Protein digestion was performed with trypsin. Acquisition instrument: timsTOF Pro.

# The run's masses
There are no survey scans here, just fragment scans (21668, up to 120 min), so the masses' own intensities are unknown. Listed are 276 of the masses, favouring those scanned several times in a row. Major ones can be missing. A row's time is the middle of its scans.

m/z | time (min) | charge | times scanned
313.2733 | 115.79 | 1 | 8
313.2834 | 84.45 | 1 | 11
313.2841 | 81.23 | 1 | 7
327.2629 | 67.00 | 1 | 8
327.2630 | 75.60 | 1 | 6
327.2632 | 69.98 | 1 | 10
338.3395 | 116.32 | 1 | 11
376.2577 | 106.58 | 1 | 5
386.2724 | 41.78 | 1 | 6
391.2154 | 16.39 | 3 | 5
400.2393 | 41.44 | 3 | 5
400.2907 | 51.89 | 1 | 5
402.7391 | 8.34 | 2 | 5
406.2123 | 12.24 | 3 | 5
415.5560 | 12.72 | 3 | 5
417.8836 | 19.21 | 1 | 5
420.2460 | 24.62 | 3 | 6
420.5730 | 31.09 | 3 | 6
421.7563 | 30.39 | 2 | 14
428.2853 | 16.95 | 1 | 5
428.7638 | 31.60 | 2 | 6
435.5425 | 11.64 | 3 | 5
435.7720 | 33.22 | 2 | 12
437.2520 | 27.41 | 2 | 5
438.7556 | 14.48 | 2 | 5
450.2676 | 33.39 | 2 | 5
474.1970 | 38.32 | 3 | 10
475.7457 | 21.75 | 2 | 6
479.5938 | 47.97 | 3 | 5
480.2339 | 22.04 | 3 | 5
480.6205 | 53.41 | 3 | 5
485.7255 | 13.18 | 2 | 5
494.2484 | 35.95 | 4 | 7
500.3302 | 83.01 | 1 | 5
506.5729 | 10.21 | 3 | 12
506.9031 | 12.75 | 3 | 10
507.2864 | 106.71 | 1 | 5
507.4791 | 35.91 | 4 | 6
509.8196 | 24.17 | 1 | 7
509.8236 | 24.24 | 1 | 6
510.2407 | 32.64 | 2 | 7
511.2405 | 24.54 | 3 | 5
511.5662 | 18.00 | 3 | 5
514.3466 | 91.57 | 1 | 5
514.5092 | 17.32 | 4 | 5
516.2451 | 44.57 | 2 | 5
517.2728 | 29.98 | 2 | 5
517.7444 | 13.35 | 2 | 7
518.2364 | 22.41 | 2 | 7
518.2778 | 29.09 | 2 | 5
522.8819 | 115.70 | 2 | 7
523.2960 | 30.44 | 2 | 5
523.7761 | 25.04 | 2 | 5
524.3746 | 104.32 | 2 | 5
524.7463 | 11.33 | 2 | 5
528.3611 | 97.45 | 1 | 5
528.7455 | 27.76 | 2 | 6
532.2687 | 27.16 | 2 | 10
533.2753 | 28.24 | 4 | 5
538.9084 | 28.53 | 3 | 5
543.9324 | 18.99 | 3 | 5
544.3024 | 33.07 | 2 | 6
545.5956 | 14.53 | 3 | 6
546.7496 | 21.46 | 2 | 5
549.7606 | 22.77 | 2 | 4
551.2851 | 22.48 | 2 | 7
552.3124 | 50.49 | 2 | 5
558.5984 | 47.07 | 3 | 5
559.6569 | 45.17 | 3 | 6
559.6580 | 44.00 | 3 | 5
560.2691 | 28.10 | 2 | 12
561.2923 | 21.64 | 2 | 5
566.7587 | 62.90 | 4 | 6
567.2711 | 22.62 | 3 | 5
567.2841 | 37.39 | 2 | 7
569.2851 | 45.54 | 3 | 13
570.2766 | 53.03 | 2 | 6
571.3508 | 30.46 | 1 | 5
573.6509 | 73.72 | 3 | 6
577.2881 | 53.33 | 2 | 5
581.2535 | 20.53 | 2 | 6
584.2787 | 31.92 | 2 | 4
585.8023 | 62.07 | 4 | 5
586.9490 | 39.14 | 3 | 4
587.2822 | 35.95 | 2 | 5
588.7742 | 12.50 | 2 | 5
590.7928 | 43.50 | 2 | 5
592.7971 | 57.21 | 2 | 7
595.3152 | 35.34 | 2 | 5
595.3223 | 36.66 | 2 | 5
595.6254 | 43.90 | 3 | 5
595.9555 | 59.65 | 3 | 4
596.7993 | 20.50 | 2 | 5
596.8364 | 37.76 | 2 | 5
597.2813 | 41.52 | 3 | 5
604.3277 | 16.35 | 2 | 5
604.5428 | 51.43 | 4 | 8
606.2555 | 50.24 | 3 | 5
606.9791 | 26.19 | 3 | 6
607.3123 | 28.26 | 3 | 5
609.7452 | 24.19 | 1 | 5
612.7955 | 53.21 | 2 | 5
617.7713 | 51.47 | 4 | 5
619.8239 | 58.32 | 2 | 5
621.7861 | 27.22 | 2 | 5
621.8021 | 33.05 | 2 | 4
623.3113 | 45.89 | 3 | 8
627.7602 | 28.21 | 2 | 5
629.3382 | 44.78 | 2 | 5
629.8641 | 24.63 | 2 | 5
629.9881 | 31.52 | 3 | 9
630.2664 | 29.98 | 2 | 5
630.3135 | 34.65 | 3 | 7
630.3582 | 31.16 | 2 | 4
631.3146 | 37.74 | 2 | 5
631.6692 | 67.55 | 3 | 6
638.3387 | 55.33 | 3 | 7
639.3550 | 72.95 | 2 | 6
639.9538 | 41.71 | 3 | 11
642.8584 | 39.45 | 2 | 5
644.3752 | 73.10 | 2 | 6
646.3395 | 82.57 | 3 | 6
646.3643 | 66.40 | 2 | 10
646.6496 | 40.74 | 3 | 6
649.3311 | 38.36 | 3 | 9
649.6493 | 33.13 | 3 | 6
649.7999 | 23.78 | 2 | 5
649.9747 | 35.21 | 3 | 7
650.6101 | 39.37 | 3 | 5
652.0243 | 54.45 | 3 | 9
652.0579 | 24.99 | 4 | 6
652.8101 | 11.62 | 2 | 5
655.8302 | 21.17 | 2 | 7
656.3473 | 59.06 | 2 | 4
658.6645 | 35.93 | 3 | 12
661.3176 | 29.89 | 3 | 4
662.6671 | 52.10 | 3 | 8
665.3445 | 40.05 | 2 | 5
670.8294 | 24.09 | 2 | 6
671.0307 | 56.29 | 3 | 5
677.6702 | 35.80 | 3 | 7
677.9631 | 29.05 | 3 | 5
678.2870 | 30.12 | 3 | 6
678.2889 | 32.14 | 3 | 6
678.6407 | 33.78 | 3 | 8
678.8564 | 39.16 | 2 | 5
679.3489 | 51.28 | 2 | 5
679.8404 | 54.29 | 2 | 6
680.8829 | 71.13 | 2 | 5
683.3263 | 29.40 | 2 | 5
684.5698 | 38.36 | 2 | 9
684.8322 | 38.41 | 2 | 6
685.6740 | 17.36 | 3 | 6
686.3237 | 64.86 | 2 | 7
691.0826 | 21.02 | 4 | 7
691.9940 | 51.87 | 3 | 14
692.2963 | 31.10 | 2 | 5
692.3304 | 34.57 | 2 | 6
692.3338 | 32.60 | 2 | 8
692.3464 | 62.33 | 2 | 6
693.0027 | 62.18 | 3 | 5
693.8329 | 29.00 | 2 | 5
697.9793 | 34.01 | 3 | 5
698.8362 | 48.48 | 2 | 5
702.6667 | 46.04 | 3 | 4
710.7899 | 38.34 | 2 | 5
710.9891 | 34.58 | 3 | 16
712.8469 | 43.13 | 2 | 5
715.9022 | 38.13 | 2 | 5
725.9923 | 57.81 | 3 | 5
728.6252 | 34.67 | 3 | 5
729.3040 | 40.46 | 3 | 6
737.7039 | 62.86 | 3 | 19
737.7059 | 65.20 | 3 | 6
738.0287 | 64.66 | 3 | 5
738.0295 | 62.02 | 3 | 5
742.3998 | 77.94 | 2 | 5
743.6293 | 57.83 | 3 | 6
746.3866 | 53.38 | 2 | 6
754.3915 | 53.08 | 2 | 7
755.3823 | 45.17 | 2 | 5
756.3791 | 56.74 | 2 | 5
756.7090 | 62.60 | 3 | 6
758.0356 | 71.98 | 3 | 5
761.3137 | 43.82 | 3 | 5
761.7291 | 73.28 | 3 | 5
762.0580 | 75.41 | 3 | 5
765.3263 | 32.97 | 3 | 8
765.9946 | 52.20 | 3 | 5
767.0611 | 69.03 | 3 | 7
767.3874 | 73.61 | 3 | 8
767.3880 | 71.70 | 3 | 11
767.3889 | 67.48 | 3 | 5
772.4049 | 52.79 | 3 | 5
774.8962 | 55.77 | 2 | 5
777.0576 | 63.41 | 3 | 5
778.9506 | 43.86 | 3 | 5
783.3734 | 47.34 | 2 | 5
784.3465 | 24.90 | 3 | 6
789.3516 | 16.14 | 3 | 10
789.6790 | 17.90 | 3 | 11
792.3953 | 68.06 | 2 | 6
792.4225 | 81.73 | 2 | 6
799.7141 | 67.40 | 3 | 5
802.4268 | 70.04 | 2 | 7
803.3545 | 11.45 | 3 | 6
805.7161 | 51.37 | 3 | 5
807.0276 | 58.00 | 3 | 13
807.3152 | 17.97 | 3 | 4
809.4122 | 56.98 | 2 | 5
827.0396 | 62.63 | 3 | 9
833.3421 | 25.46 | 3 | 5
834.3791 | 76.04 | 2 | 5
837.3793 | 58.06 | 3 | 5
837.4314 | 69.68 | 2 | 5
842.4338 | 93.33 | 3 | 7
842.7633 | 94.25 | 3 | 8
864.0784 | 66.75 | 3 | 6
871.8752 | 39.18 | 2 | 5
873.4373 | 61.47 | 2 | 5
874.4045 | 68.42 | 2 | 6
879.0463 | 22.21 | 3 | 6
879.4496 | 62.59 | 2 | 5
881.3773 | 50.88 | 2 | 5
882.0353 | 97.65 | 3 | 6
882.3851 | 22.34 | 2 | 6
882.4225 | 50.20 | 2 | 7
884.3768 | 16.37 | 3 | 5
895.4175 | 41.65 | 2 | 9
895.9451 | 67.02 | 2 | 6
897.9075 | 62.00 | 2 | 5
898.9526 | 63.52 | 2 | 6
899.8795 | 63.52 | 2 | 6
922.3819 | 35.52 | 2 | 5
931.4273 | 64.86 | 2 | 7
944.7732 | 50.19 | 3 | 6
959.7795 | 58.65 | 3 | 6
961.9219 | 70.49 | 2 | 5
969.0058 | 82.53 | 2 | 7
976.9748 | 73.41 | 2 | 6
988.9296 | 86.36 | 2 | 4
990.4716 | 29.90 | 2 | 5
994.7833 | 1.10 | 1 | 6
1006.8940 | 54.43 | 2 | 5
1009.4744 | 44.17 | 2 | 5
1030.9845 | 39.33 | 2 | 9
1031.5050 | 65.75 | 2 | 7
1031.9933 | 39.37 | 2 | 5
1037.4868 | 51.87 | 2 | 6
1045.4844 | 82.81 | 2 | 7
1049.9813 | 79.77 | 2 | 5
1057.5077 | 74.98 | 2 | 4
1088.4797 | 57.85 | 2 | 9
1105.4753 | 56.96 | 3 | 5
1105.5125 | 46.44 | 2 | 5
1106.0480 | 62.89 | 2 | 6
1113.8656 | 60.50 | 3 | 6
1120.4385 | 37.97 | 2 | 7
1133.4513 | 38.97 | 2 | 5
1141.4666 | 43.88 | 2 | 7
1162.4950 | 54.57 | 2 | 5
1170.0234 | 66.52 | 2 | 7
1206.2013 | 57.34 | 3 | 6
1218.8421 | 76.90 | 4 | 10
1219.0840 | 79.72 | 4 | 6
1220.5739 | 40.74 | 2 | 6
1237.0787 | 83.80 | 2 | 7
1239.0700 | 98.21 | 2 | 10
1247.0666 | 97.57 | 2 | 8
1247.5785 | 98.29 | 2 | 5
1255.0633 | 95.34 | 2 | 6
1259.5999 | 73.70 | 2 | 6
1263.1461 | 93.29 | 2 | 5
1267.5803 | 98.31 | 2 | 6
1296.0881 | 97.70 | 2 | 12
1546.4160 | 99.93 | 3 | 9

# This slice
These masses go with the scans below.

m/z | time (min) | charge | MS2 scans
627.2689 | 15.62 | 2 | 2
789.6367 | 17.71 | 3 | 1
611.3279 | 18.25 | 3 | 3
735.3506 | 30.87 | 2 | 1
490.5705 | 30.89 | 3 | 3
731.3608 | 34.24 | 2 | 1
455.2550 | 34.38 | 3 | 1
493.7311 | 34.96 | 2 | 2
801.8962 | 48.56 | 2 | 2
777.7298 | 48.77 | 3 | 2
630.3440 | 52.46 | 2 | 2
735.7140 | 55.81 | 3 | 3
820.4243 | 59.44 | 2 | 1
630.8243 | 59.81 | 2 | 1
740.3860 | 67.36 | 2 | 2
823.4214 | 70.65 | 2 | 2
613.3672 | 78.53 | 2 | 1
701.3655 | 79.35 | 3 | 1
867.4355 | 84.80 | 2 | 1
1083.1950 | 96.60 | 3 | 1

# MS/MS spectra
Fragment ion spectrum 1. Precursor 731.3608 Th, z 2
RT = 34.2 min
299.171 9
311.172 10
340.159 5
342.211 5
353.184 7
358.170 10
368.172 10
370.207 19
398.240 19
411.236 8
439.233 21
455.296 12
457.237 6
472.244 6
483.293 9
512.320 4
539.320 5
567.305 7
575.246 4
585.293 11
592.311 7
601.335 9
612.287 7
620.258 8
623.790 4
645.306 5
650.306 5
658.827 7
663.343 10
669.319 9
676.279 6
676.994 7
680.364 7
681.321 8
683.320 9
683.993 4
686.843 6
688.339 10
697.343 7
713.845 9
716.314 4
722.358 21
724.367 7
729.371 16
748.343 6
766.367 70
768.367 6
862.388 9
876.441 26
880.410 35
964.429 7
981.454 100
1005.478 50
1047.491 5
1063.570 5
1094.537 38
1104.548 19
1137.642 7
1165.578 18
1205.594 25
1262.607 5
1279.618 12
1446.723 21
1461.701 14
Hits:
1) AGQTVEFETTPGPK | confident
Matched peaks:
- y4, 398.240
- y7, 729.371
- y8, 876.441
- y9, 1005.478
- y10, 1104.548
- y11, 1205.594
- b4, 358.170
- b5, 457.237
- b8, 862.388
- y13-H2O 2+, 686.843
- b4-H2O, 340.159
- b7-NH3, 716.314
- precursor-H2O 2+, 722.358
- precursor, 1461.701

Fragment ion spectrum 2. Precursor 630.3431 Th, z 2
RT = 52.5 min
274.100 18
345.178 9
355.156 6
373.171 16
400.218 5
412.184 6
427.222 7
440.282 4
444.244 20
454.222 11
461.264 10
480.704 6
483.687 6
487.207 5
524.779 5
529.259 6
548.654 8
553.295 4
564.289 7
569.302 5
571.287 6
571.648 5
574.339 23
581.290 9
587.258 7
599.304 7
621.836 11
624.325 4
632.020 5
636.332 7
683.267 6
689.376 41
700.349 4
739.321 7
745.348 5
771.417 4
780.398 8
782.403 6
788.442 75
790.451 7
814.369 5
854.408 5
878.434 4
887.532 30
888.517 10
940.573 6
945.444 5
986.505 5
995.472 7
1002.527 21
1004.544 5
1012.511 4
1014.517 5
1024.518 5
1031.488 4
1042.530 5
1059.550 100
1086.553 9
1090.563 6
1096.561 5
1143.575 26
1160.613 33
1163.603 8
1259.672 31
Hits:
1) VTGDVVDLNSLK | confident
Matched peaks:
- y4, 461.264
- y5, 574.339
- y6, 689.376
- y7, 788.442
- y8, 887.532
- y9, 1002.527
- y10, 1059.550
- y11, 1160.613
- b4, 373.171
- y4-NH3, 444.244
- y7-NH3, 771.417
- y10-NH3, 1042.530
- y11-NH3, 1143.575
- b4-H2O, 355.156
- b5-H2O, 454.222
- b6-H2O, 553.295
- b11-NH3, 1096.561
- precursor-NH3 2+, 621.836
- precursor, 1259.672
- internal TGD, 274.100

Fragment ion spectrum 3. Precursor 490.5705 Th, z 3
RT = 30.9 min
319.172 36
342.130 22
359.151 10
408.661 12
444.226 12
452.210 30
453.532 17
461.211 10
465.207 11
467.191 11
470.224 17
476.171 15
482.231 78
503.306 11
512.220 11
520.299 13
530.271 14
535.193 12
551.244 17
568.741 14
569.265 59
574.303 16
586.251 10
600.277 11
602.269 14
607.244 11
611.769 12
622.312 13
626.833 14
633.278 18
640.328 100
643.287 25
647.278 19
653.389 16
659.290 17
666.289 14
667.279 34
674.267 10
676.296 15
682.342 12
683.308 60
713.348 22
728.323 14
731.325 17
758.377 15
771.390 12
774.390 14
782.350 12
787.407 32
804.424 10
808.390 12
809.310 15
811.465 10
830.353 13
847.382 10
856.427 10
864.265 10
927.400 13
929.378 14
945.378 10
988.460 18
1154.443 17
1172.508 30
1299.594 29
Hits:
1) GIKPEDFNSYGSR | confident
Matched peaks:
- y3, 319.172
- y4, 482.231
- y5, 569.265
- y6, 683.308
- y10 2+, 586.251
- y11, 1299.594
- b6, 640.328
- b7, 787.407
- b9, 988.460
- y4-NH3, 465.207
- y6-NH3, 666.289
- y8-H2O, 927.400
- b6-H2O, 622.312
- internal PED, 342.130
- internal KPED, 470.224

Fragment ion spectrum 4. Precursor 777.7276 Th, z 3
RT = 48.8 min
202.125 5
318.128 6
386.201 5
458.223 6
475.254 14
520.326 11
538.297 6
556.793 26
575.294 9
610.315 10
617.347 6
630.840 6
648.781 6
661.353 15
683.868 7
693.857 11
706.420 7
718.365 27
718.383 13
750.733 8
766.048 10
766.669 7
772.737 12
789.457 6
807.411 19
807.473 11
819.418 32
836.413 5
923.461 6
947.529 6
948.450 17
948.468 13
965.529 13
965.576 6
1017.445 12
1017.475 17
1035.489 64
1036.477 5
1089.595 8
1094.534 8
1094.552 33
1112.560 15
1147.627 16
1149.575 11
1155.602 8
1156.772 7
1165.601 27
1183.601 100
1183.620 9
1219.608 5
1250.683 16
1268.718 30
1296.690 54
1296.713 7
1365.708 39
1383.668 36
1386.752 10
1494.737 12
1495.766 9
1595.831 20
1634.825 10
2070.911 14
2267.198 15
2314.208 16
Hits:
1) VGILHSVTGTM[Oxidation]AISETGSVQAEK | confident
Matched peaks:
- y4, 475.254
- y6, 661.353
- y7, 718.365
- y8, 819.418
- y9, 948.468
- y10, 1035.489
- y12, 1219.608
- y12 2+, 610.315
- b5, 520.326
- b7, 706.420
- b8, 807.473
- b10, 965.529
- b11, 1112.560
- b11 2+, 556.793
- b12, 1183.620
- b13, 1296.690
- b16 2+, 807.411
- y4-NH3, 458.223
- y10-H2O, 1017.475
- b8-H2O, 789.457
- b10-H2O, 947.529
- b11-H2O, 1094.552
- b12-H2O, 1165.601
- b14-H2O, 1365.708
- b15-H2O, 1494.737
- b16-H2O, 1595.831
- internal SET, 318.128
- internal SVQA, 386.201

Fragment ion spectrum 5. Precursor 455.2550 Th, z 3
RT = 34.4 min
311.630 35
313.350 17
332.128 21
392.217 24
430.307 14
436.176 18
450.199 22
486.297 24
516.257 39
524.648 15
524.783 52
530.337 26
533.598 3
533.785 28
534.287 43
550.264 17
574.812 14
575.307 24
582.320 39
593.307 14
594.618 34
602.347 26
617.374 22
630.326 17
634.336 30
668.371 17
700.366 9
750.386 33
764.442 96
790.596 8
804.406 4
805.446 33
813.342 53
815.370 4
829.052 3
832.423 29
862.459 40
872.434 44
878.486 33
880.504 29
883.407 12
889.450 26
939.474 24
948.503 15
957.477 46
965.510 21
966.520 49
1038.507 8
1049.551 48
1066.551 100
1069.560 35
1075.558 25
Hits:
1) VVVTSNFSLRGGK | confident
Matched peaks:
- y5, 530.337
- y6, 617.374
- y7, 764.442
- y8, 878.486
- y9, 965.510
- y10, 1066.551
- y10 2+, 533.785
- b5, 486.297
- y9-NH3, 948.503
- y10-NH3, 1049.551
- y10-H2O 2+, 524.783
- y11-NH3 2+, 574.812
- b6-H2O, 582.320
- internal TSNF, 450.199

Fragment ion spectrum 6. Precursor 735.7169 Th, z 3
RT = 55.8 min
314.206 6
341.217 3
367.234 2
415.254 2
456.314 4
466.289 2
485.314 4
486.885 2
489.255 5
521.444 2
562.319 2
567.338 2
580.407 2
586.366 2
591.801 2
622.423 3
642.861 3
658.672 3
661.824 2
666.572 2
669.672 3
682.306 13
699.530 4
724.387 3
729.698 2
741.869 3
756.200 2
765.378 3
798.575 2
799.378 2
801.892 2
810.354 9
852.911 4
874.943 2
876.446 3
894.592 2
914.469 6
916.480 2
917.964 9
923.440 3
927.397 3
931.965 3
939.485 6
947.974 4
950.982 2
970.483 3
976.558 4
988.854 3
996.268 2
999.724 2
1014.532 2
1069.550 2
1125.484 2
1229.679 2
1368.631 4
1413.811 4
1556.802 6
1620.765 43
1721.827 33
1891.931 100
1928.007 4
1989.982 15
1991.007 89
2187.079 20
Hits:
1) TLVGLTPIRESDIQSEAM[Oxidation]TK | probable
Matched peaks:
- y6, 682.306
- y7, 810.354
- y8, 923.440
- y10, 1125.484
- y14, 1620.765
- y15, 1721.827
- y16 2+, 917.964
- y17, 1891.931
- y18, 1991.007
- b3, 314.206
- y14-H2O 2+, 801.892
- y15-NH3 2+, 852.911
- b6-H2O, 567.338
- b18-H2O 2+, 970.483
- precursor-H2O 3+, 729.698

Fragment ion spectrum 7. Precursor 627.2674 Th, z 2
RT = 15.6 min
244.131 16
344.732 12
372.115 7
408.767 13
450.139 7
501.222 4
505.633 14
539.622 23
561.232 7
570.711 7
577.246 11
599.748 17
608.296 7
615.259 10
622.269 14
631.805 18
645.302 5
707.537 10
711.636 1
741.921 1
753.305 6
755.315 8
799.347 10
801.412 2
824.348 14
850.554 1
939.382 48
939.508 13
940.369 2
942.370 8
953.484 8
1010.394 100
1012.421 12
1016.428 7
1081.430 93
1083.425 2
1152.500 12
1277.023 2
Hits:
1) TAAADAMDSASDK | confident
Matched peaks:
- y6, 622.269
- y7, 753.305
- y8, 824.348
- y9, 939.382
- y10, 1010.394
- y11, 1081.430
- y12, 1152.500
- b3, 244.131
- b6, 501.222

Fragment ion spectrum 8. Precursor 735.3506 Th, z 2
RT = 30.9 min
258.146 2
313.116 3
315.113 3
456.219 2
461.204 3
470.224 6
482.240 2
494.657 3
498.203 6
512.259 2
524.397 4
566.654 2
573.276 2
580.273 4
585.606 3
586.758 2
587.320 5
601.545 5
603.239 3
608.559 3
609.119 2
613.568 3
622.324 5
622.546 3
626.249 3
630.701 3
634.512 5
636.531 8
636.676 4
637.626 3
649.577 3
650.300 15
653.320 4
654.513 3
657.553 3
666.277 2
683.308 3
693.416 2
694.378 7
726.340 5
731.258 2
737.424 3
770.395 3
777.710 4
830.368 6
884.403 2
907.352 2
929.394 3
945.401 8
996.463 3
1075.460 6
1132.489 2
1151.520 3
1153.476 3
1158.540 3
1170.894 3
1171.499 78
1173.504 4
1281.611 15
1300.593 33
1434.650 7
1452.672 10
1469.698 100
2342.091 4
Hits:
1) GIKPEDFNSYGSR | confident
Matched peaks:
- y4, 482.240
- y6, 683.308
- y7, 830.368
- y8, 945.401
- y10, 1171.499
- y11 2+, 650.300
- b10, 1151.520
- y6-NH3, 666.277
- y10-H2O, 1153.476
- b6-H2O, 622.324
- b8-NH3, 884.403
- precursor-H2O 2+, 726.340
- precursor, 1469.698
- internal KPED, 470.224
- internal PEDFN, 603.239

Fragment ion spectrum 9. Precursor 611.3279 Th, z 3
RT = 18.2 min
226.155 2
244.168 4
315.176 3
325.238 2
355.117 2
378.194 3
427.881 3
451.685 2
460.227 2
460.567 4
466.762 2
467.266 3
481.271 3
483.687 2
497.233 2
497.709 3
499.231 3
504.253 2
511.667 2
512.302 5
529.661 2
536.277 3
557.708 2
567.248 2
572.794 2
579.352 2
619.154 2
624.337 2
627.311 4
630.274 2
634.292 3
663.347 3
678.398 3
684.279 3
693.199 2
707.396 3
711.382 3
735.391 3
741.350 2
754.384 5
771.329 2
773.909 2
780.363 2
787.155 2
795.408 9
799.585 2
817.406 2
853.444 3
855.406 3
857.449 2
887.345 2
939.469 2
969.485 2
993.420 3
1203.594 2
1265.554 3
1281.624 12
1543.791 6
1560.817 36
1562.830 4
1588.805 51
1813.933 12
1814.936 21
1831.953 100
Hits:
1) TGRPVENENQRPPLPK | probable
Matched peaks:
- y2, 244.168
- b3, 315.176
- b7, 754.384
- b9 2+, 499.231
- b11, 1281.624
- b14, 1588.805
- y2-H2O, 226.155
- y8-NH3 2+, 466.762
- y15-NH3 2+, 857.449
- a14, 1560.817

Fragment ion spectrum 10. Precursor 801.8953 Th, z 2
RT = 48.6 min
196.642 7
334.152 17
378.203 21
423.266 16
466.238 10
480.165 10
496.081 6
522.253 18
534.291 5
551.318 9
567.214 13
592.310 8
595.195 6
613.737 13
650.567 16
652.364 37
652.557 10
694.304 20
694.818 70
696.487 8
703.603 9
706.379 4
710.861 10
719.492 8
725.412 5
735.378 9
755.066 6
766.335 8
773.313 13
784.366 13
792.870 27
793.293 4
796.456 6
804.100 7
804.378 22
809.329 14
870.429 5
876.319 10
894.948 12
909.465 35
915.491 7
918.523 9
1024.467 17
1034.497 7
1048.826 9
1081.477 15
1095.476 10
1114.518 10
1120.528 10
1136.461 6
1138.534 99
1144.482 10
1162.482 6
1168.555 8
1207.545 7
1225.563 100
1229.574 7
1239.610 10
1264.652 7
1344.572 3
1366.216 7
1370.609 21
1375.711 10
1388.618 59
Hits:
1) TIYSGGDDAATQYLK | probable
Matched peaks:
- y4, 551.318
- y5, 652.364
- y8, 909.465
- y11, 1138.534
- y12, 1225.563
- y13, 1388.618
- y13 2+, 694.818
- b3, 378.203
- b5, 522.253
- b7, 694.304
- b8, 809.329
- y4-NH3, 534.291
- y6-NH3, 706.379
- y11-H2O, 1120.528
- y12-H2O, 1207.545
- y13-H2O, 1370.609
- precursor-H2O 2+, 792.870

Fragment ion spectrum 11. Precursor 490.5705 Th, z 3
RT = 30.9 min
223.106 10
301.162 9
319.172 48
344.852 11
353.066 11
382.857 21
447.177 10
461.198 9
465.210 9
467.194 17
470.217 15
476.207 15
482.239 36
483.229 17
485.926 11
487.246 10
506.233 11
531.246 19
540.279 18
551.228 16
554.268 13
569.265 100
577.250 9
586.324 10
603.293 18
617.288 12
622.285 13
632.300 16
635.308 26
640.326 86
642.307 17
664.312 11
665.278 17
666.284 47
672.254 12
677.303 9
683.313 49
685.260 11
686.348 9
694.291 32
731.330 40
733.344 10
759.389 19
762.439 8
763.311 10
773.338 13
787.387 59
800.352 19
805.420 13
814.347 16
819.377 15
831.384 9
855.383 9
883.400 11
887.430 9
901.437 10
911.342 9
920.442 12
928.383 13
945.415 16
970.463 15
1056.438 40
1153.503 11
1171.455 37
Same precursor as scan 3 and at about the same time. Shared peaks include scan 3's b6, y3, y4, y5 and y6.
Hits:
1) GIKPEDFNSYGSR | confident
Matched peaks:
- y3, 319.172
- y4, 482.239
- y5, 569.265
- y6, 683.313
- y8, 945.415
- b6, 640.326
- b7, 787.387
- b8, 901.437
- y3-H2O, 301.162
- y4-NH3, 465.210
- y6-NH3, 666.284
- y8-NH3, 928.383
- y9-H2O, 1056.438
- y10-H2O, 1153.503
- y10-H2O 2+, 577.250
- b9-H2O, 970.463

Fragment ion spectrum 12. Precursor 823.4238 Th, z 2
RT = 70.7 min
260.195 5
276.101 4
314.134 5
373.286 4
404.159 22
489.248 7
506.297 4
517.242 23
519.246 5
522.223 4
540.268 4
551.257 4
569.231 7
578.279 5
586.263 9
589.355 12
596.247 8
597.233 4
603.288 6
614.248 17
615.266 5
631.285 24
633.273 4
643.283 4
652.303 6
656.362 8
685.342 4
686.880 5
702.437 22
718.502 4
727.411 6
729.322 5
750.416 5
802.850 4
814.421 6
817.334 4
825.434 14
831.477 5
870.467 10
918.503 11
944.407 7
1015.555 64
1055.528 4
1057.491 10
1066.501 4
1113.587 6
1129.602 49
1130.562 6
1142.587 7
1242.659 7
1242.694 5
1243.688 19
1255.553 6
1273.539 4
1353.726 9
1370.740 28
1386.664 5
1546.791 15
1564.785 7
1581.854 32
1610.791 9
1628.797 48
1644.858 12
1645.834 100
Hits:
1) M[Oxidation]QQLNPSEISEILK | confident
Matched peaks:
- y2, 260.195
- y3, 373.286
- y5, 589.355
- y6, 702.437
- y7, 831.477
- y8, 918.503
- y9, 1015.555
- y10, 1129.602
- y11, 1242.694
- y12, 1370.740
- b2, 276.101
- b3, 404.159
- b4, 517.242
- b5, 631.285
- b8, 944.407
- b9, 1057.491
- b12, 1386.664
- y12-NH3, 1353.726
- b11-H2O, 1255.553
- a4, 489.248
- a5, 603.288
- precursor-H2O 2+, 814.421
- precursor, 1645.834
- internal PSE, 314.134

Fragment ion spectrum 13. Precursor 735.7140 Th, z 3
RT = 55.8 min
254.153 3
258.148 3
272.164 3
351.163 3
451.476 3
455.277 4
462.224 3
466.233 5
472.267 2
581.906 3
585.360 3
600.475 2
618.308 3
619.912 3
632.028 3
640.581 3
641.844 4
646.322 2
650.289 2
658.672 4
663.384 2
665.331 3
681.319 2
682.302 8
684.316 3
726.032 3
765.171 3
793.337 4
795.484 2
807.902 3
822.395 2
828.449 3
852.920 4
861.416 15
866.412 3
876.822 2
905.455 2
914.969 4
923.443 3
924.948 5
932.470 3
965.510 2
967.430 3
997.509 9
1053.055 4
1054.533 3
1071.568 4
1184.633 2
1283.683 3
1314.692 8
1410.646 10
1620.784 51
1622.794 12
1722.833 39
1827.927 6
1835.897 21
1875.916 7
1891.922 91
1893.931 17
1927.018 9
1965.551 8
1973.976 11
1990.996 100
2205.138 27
Same precursor as scan 6 and at about the same time. The peaks in common include scan 6's y6, y8, y14, y17 and y18.
Hits:
1) TLVGLTPIRESDIQSEAM[Oxidation]TK | probable
Matched peaks:
- y4, 466.233
- y6, 682.302
- y8, 923.443
- y8 2+, 462.224
- y12, 1410.646
- y14, 1620.784
- y15 2+, 861.416
- y17, 1891.922
- y18, 1990.996
- b6, 585.360
- b8, 795.484
- b12 2+, 641.844
- y6-CH4SO, 618.308
- y7-NH3, 793.337
- y17-CH4SO, 1827.927
- y18-NH3, 1973.976
- precursor, 2205.138

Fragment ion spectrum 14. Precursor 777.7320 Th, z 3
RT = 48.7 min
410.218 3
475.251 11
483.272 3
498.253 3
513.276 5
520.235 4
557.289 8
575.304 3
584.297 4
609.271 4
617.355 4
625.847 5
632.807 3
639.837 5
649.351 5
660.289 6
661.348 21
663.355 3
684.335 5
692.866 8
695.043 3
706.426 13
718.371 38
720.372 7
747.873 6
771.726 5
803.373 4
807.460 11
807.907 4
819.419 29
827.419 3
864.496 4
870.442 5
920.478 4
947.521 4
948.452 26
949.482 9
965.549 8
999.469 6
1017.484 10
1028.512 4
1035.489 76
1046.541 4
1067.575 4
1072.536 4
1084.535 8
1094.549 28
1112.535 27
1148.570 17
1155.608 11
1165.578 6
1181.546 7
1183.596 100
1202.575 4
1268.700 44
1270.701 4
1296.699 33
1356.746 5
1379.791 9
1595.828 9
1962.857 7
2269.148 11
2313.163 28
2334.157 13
The same precursor as scan 4 and at about the same time. The peaks in common include that scan's b12, b13, y4, y6, y7, y8, y9 and y10.
Hits:
1) VGILHSVTGTM[Oxidation]AISETGSVQAEK | confident
Matched peaks:
- y4, 475.251
- y6, 661.348
- y7, 718.371
- y8, 819.419
- y8 2+, 410.218
- y9, 948.452
- y10, 1035.489
- y11, 1148.570
- b7, 706.426
- b8, 807.460
- b9, 864.496
- b10, 965.549
- b10 2+, 483.272
- b12, 1183.596
- b13, 1296.699
- b21 2+, 1028.512
- y5-NH3, 557.289
- y10-H2O, 1017.484
- y12-NH3, 1202.575
- b10-H2O, 947.521
- b11-H2O, 1094.549
- b13-H2O 2+, 639.837
- b15-H2O 2+, 747.873
- b16-H2O, 1595.828
- b18-H2O 2+, 870.442
- b22-NH3 2+, 1084.535
- a12, 1155.608
- a13, 1268.700
- precursor-H2O 3+, 771.726

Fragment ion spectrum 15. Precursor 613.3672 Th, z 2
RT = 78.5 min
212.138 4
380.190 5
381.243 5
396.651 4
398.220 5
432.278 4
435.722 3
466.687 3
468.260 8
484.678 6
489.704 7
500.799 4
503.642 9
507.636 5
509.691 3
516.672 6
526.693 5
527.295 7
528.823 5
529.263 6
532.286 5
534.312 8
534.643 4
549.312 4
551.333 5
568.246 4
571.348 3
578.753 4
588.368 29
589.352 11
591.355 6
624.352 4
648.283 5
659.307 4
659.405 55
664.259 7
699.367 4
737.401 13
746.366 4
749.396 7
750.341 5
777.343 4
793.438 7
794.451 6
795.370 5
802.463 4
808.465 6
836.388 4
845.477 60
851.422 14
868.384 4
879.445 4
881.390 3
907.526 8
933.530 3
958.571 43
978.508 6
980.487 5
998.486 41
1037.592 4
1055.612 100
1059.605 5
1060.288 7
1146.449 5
Hits: no peptide assigned

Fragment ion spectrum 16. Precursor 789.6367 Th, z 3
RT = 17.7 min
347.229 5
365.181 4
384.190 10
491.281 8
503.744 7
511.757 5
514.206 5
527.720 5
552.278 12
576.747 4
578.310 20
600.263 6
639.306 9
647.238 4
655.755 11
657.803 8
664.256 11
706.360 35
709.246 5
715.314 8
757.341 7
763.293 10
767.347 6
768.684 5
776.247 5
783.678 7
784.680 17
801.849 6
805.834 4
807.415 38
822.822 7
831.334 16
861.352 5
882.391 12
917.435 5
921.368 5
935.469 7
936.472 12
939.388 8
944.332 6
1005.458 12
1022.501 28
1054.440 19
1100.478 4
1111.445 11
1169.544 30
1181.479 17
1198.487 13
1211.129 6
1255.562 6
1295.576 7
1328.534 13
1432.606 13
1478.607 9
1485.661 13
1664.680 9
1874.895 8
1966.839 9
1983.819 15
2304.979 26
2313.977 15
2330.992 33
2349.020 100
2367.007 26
Hits: not identified
A peptide near this m/z would explain some peaks: APNTPASGANGDGSM[Oxidation]SQTQSGSTVK, 3+, precursor 789.35. Ions: y3 347.229, b4 384.190, y5 491.281, b6 552.278, y6 578.310, b7 639.306, y8 807.415, y11 1169.544

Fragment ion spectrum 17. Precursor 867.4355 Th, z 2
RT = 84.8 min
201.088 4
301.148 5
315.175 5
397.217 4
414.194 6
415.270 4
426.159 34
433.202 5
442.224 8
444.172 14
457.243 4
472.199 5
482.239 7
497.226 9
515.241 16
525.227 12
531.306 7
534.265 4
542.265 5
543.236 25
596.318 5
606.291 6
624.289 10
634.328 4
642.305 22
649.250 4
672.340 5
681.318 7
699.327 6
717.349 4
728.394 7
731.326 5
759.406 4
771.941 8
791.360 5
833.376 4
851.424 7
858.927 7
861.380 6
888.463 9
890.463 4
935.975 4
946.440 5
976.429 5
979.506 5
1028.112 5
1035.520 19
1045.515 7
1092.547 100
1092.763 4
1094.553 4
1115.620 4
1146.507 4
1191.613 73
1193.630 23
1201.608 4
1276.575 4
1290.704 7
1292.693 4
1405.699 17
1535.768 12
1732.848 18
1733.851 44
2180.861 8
Hits:
1) EAGADVVGFEDLAEAIK | confident
Matched peaks:
- y5, 531.306
- y7, 759.406
- y8, 888.463
- y9, 1035.520
- y10, 1092.547
- y11, 1191.613
- y11 2+, 596.318
- y12, 1290.704
- y13, 1405.699
- b2, 201.088
- b5, 444.172
- b6, 543.236
- b7, 642.305
- b8, 699.327
- b5-H2O, 426.159
- b6-H2O, 525.227
- b7-H2O, 624.289
- b8-H2O, 681.318
- a6, 515.241
- precursor-NH3 2+, 858.927
- precursor, 1733.851
- internal VGFE, 433.202

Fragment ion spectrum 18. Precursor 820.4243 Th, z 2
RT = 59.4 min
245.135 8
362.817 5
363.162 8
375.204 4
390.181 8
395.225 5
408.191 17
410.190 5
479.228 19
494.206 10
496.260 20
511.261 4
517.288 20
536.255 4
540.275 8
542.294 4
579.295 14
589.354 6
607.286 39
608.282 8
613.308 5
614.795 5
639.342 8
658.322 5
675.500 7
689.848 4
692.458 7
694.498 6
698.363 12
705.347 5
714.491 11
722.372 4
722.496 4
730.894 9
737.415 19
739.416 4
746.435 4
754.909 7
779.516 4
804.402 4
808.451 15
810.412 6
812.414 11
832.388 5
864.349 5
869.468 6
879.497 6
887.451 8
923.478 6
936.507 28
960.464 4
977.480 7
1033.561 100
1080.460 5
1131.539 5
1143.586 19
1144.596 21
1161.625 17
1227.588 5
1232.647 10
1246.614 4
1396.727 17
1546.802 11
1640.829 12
Hits:
1) MIYAQPGAAGSVVTFK | confident
Matched peaks:
- y3, 395.225
- y7, 737.415
- y8, 808.451
- y9, 879.497
- y10, 936.507
- y11, 1033.561
- y11 2+, 517.288
- y12, 1161.625
- y13, 1232.647
- y14 2+, 698.363
- y15 2+, 754.909
- b2, 245.135
- b3, 408.191
- b4, 479.228
- b5, 607.286
- b8, 832.388
- b10, 960.464
- y12-H2O, 1143.586
- y12-NH3, 1144.596
- y14-NH3 2+, 689.848
- b3-H2O, 390.181
- b13-H2O, 1227.588
- a5, 579.295
- a8, 804.402
- internal YAQ, 363.162

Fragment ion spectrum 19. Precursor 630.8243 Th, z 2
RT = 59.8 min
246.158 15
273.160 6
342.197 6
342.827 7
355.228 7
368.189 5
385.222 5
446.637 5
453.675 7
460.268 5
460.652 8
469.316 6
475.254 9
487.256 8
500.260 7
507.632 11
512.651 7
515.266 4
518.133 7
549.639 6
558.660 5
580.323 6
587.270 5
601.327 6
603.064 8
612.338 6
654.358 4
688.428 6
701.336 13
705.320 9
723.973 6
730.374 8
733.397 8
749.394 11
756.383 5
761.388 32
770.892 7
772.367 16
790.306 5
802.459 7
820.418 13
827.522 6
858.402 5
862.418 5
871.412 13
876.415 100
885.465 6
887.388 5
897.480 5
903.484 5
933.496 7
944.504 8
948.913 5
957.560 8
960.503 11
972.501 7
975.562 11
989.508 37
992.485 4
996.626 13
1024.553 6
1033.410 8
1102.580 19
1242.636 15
Hits:
1) GTLIDETWVAR | confident
Matched peaks:
- y2, 246.158
- y6, 761.388
- y7, 876.415
- y8, 989.508
- y9, 1102.580
- b7, 730.374
- y7-H2O, 858.402

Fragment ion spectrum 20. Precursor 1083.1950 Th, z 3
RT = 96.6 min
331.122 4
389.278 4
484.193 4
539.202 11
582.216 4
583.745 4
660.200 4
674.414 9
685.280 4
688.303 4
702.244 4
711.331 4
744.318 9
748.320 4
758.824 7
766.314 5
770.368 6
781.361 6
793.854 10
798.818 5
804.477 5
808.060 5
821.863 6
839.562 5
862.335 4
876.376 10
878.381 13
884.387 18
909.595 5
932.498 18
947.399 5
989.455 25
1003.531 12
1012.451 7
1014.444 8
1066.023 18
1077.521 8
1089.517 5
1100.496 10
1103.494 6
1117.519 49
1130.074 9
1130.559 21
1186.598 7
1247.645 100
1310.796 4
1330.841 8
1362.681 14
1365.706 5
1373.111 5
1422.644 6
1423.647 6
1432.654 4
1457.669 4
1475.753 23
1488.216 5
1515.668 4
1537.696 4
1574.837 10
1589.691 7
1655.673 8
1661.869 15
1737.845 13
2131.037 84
Hits:
1) GINESDM[Oxidation]ILQPDDAASVLDPFAEESTVIVR | probable
Matched peaks:
- y6, 674.414
- y8, 932.498
- y9, 1003.531
- y11, 1247.645
- y12, 1362.681
- y13, 1475.753
- y14, 1574.837
- y15, 1661.869
- y20, 2131.037
- y20 2+, 1066.023
- y21 2+, 1130.074
- y22 2+, 1186.598
- b8, 876.376
- b9, 989.455
- b10, 1117.519
- b14, 1515.668
- b5-NH3, 484.193
- b10-NH3, 1100.496
- a10, 1089.517
- precursor-NH3 3+, 1077.521
- internal NES, 331.122

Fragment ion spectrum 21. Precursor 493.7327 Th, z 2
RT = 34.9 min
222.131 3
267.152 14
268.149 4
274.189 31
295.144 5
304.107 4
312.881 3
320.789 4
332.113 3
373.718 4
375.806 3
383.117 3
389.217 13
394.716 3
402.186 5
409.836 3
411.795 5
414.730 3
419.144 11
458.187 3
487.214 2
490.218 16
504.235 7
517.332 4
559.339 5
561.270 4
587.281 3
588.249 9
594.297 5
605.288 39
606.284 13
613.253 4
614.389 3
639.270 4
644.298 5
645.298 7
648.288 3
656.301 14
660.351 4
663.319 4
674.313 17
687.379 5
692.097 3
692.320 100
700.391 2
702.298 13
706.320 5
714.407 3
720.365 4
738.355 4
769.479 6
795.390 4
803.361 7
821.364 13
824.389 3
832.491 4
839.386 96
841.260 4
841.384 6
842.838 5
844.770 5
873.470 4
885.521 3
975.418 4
Hits:
1) FFSTDDVR | confident
Matched peaks:
- y2, 274.189
- y3, 389.217
- y4, 504.235
- y5, 605.288
- y6, 692.320
- y7, 839.386
- b2, 295.144
- y4-NH3, 487.214
- y5-H2O, 587.281
- y6-H2O, 674.313
- y7-H2O, 821.364
- a2, 267.152

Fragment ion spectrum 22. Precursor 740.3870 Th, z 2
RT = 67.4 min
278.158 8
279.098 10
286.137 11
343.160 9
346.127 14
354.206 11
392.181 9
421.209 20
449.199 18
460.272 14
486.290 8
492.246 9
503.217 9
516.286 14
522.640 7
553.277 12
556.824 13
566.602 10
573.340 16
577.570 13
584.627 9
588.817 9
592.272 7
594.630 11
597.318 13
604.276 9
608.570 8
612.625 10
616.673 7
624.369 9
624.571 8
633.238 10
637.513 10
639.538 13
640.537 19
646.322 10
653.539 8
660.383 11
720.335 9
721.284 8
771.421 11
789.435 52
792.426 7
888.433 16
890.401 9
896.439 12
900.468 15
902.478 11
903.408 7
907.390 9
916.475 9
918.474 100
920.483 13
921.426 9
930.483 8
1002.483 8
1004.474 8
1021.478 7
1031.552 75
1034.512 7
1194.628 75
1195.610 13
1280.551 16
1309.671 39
Hits:
1) AVDYLEESLALEK | confident
Matched peaks:
- y4, 460.272
- y6, 660.383
- y7, 789.435
- y8, 918.474
- y9, 1031.552
- y9 2+, 516.286
- y10, 1194.628
- y11, 1309.671
- b3, 286.137
- b4, 449.199
- b8, 907.390
- y7-H2O, 771.421
- y8-H2O, 900.468
- y10-H2O 2+, 588.817
- y11-H2O 2+, 646.322
- b9-H2O, 1002.483
- internal DYL, 392.181

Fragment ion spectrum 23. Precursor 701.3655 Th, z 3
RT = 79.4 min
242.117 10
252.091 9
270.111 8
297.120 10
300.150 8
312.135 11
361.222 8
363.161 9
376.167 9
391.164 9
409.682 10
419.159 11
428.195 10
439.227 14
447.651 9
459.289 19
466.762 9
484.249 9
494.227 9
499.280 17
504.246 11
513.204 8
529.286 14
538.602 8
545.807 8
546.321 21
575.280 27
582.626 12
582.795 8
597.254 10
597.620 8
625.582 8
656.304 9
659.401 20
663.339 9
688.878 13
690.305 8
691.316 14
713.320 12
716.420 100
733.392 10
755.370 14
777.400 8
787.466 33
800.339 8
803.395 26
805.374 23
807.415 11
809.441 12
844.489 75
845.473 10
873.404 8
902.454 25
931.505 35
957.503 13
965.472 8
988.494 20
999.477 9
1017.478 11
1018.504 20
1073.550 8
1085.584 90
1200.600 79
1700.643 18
Hits:
1) LADAGFDLVDPGSGAGLSGAIAK | confident
Matched peaks:
- y5, 459.289
- y6, 546.321
- y7, 659.401
- y8, 716.420
- y9, 787.466
- y10, 844.489
- y11, 931.505
- y13, 1085.584
- y14, 1200.600
- b3, 300.150
- b6, 575.280
- b7, 690.305
- b8, 803.395
- b9, 902.454
- b10, 1017.478
- y6-NH3, 529.286
- b10-H2O, 999.477

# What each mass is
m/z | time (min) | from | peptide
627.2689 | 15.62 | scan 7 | TAAADAMDSASDK
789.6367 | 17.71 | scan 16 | unassigned
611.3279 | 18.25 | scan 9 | TGRPVENENQRPPLPK
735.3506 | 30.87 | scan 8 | GIKPEDFNSYGSR
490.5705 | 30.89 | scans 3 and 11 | GIKPEDFNSYGSR
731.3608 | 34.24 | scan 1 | AGQTVEFETTPGPK
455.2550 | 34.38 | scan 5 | VVVTSNFSLRGGK
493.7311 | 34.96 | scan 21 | FFSTDDVR
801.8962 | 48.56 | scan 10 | TIYSGGDDAATQYLK
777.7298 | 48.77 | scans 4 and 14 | VGILHSVTGTM[Oxidation]AISETGSVQAEK
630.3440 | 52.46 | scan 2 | VTGDVVDLNSLK
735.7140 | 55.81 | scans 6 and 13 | TLVGLTPIRESDIQSEAM[Oxidation]TK
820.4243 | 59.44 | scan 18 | MIYAQPGAAGSVVTFK
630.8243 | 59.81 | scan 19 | GTLIDETWVAR
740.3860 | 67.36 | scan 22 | AVDYLEESLALEK
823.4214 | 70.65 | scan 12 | M[Oxidation]QQLNPSEISEILK
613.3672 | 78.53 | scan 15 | unassigned
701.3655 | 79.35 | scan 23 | LADAGFDLVDPGSGAGLSGAIAK
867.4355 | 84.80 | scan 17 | EAGADVVGFEDLAEAIK
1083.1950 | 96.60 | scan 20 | GINESDM[Oxidation]ILQPDDAASVLDPFAEESTVIVR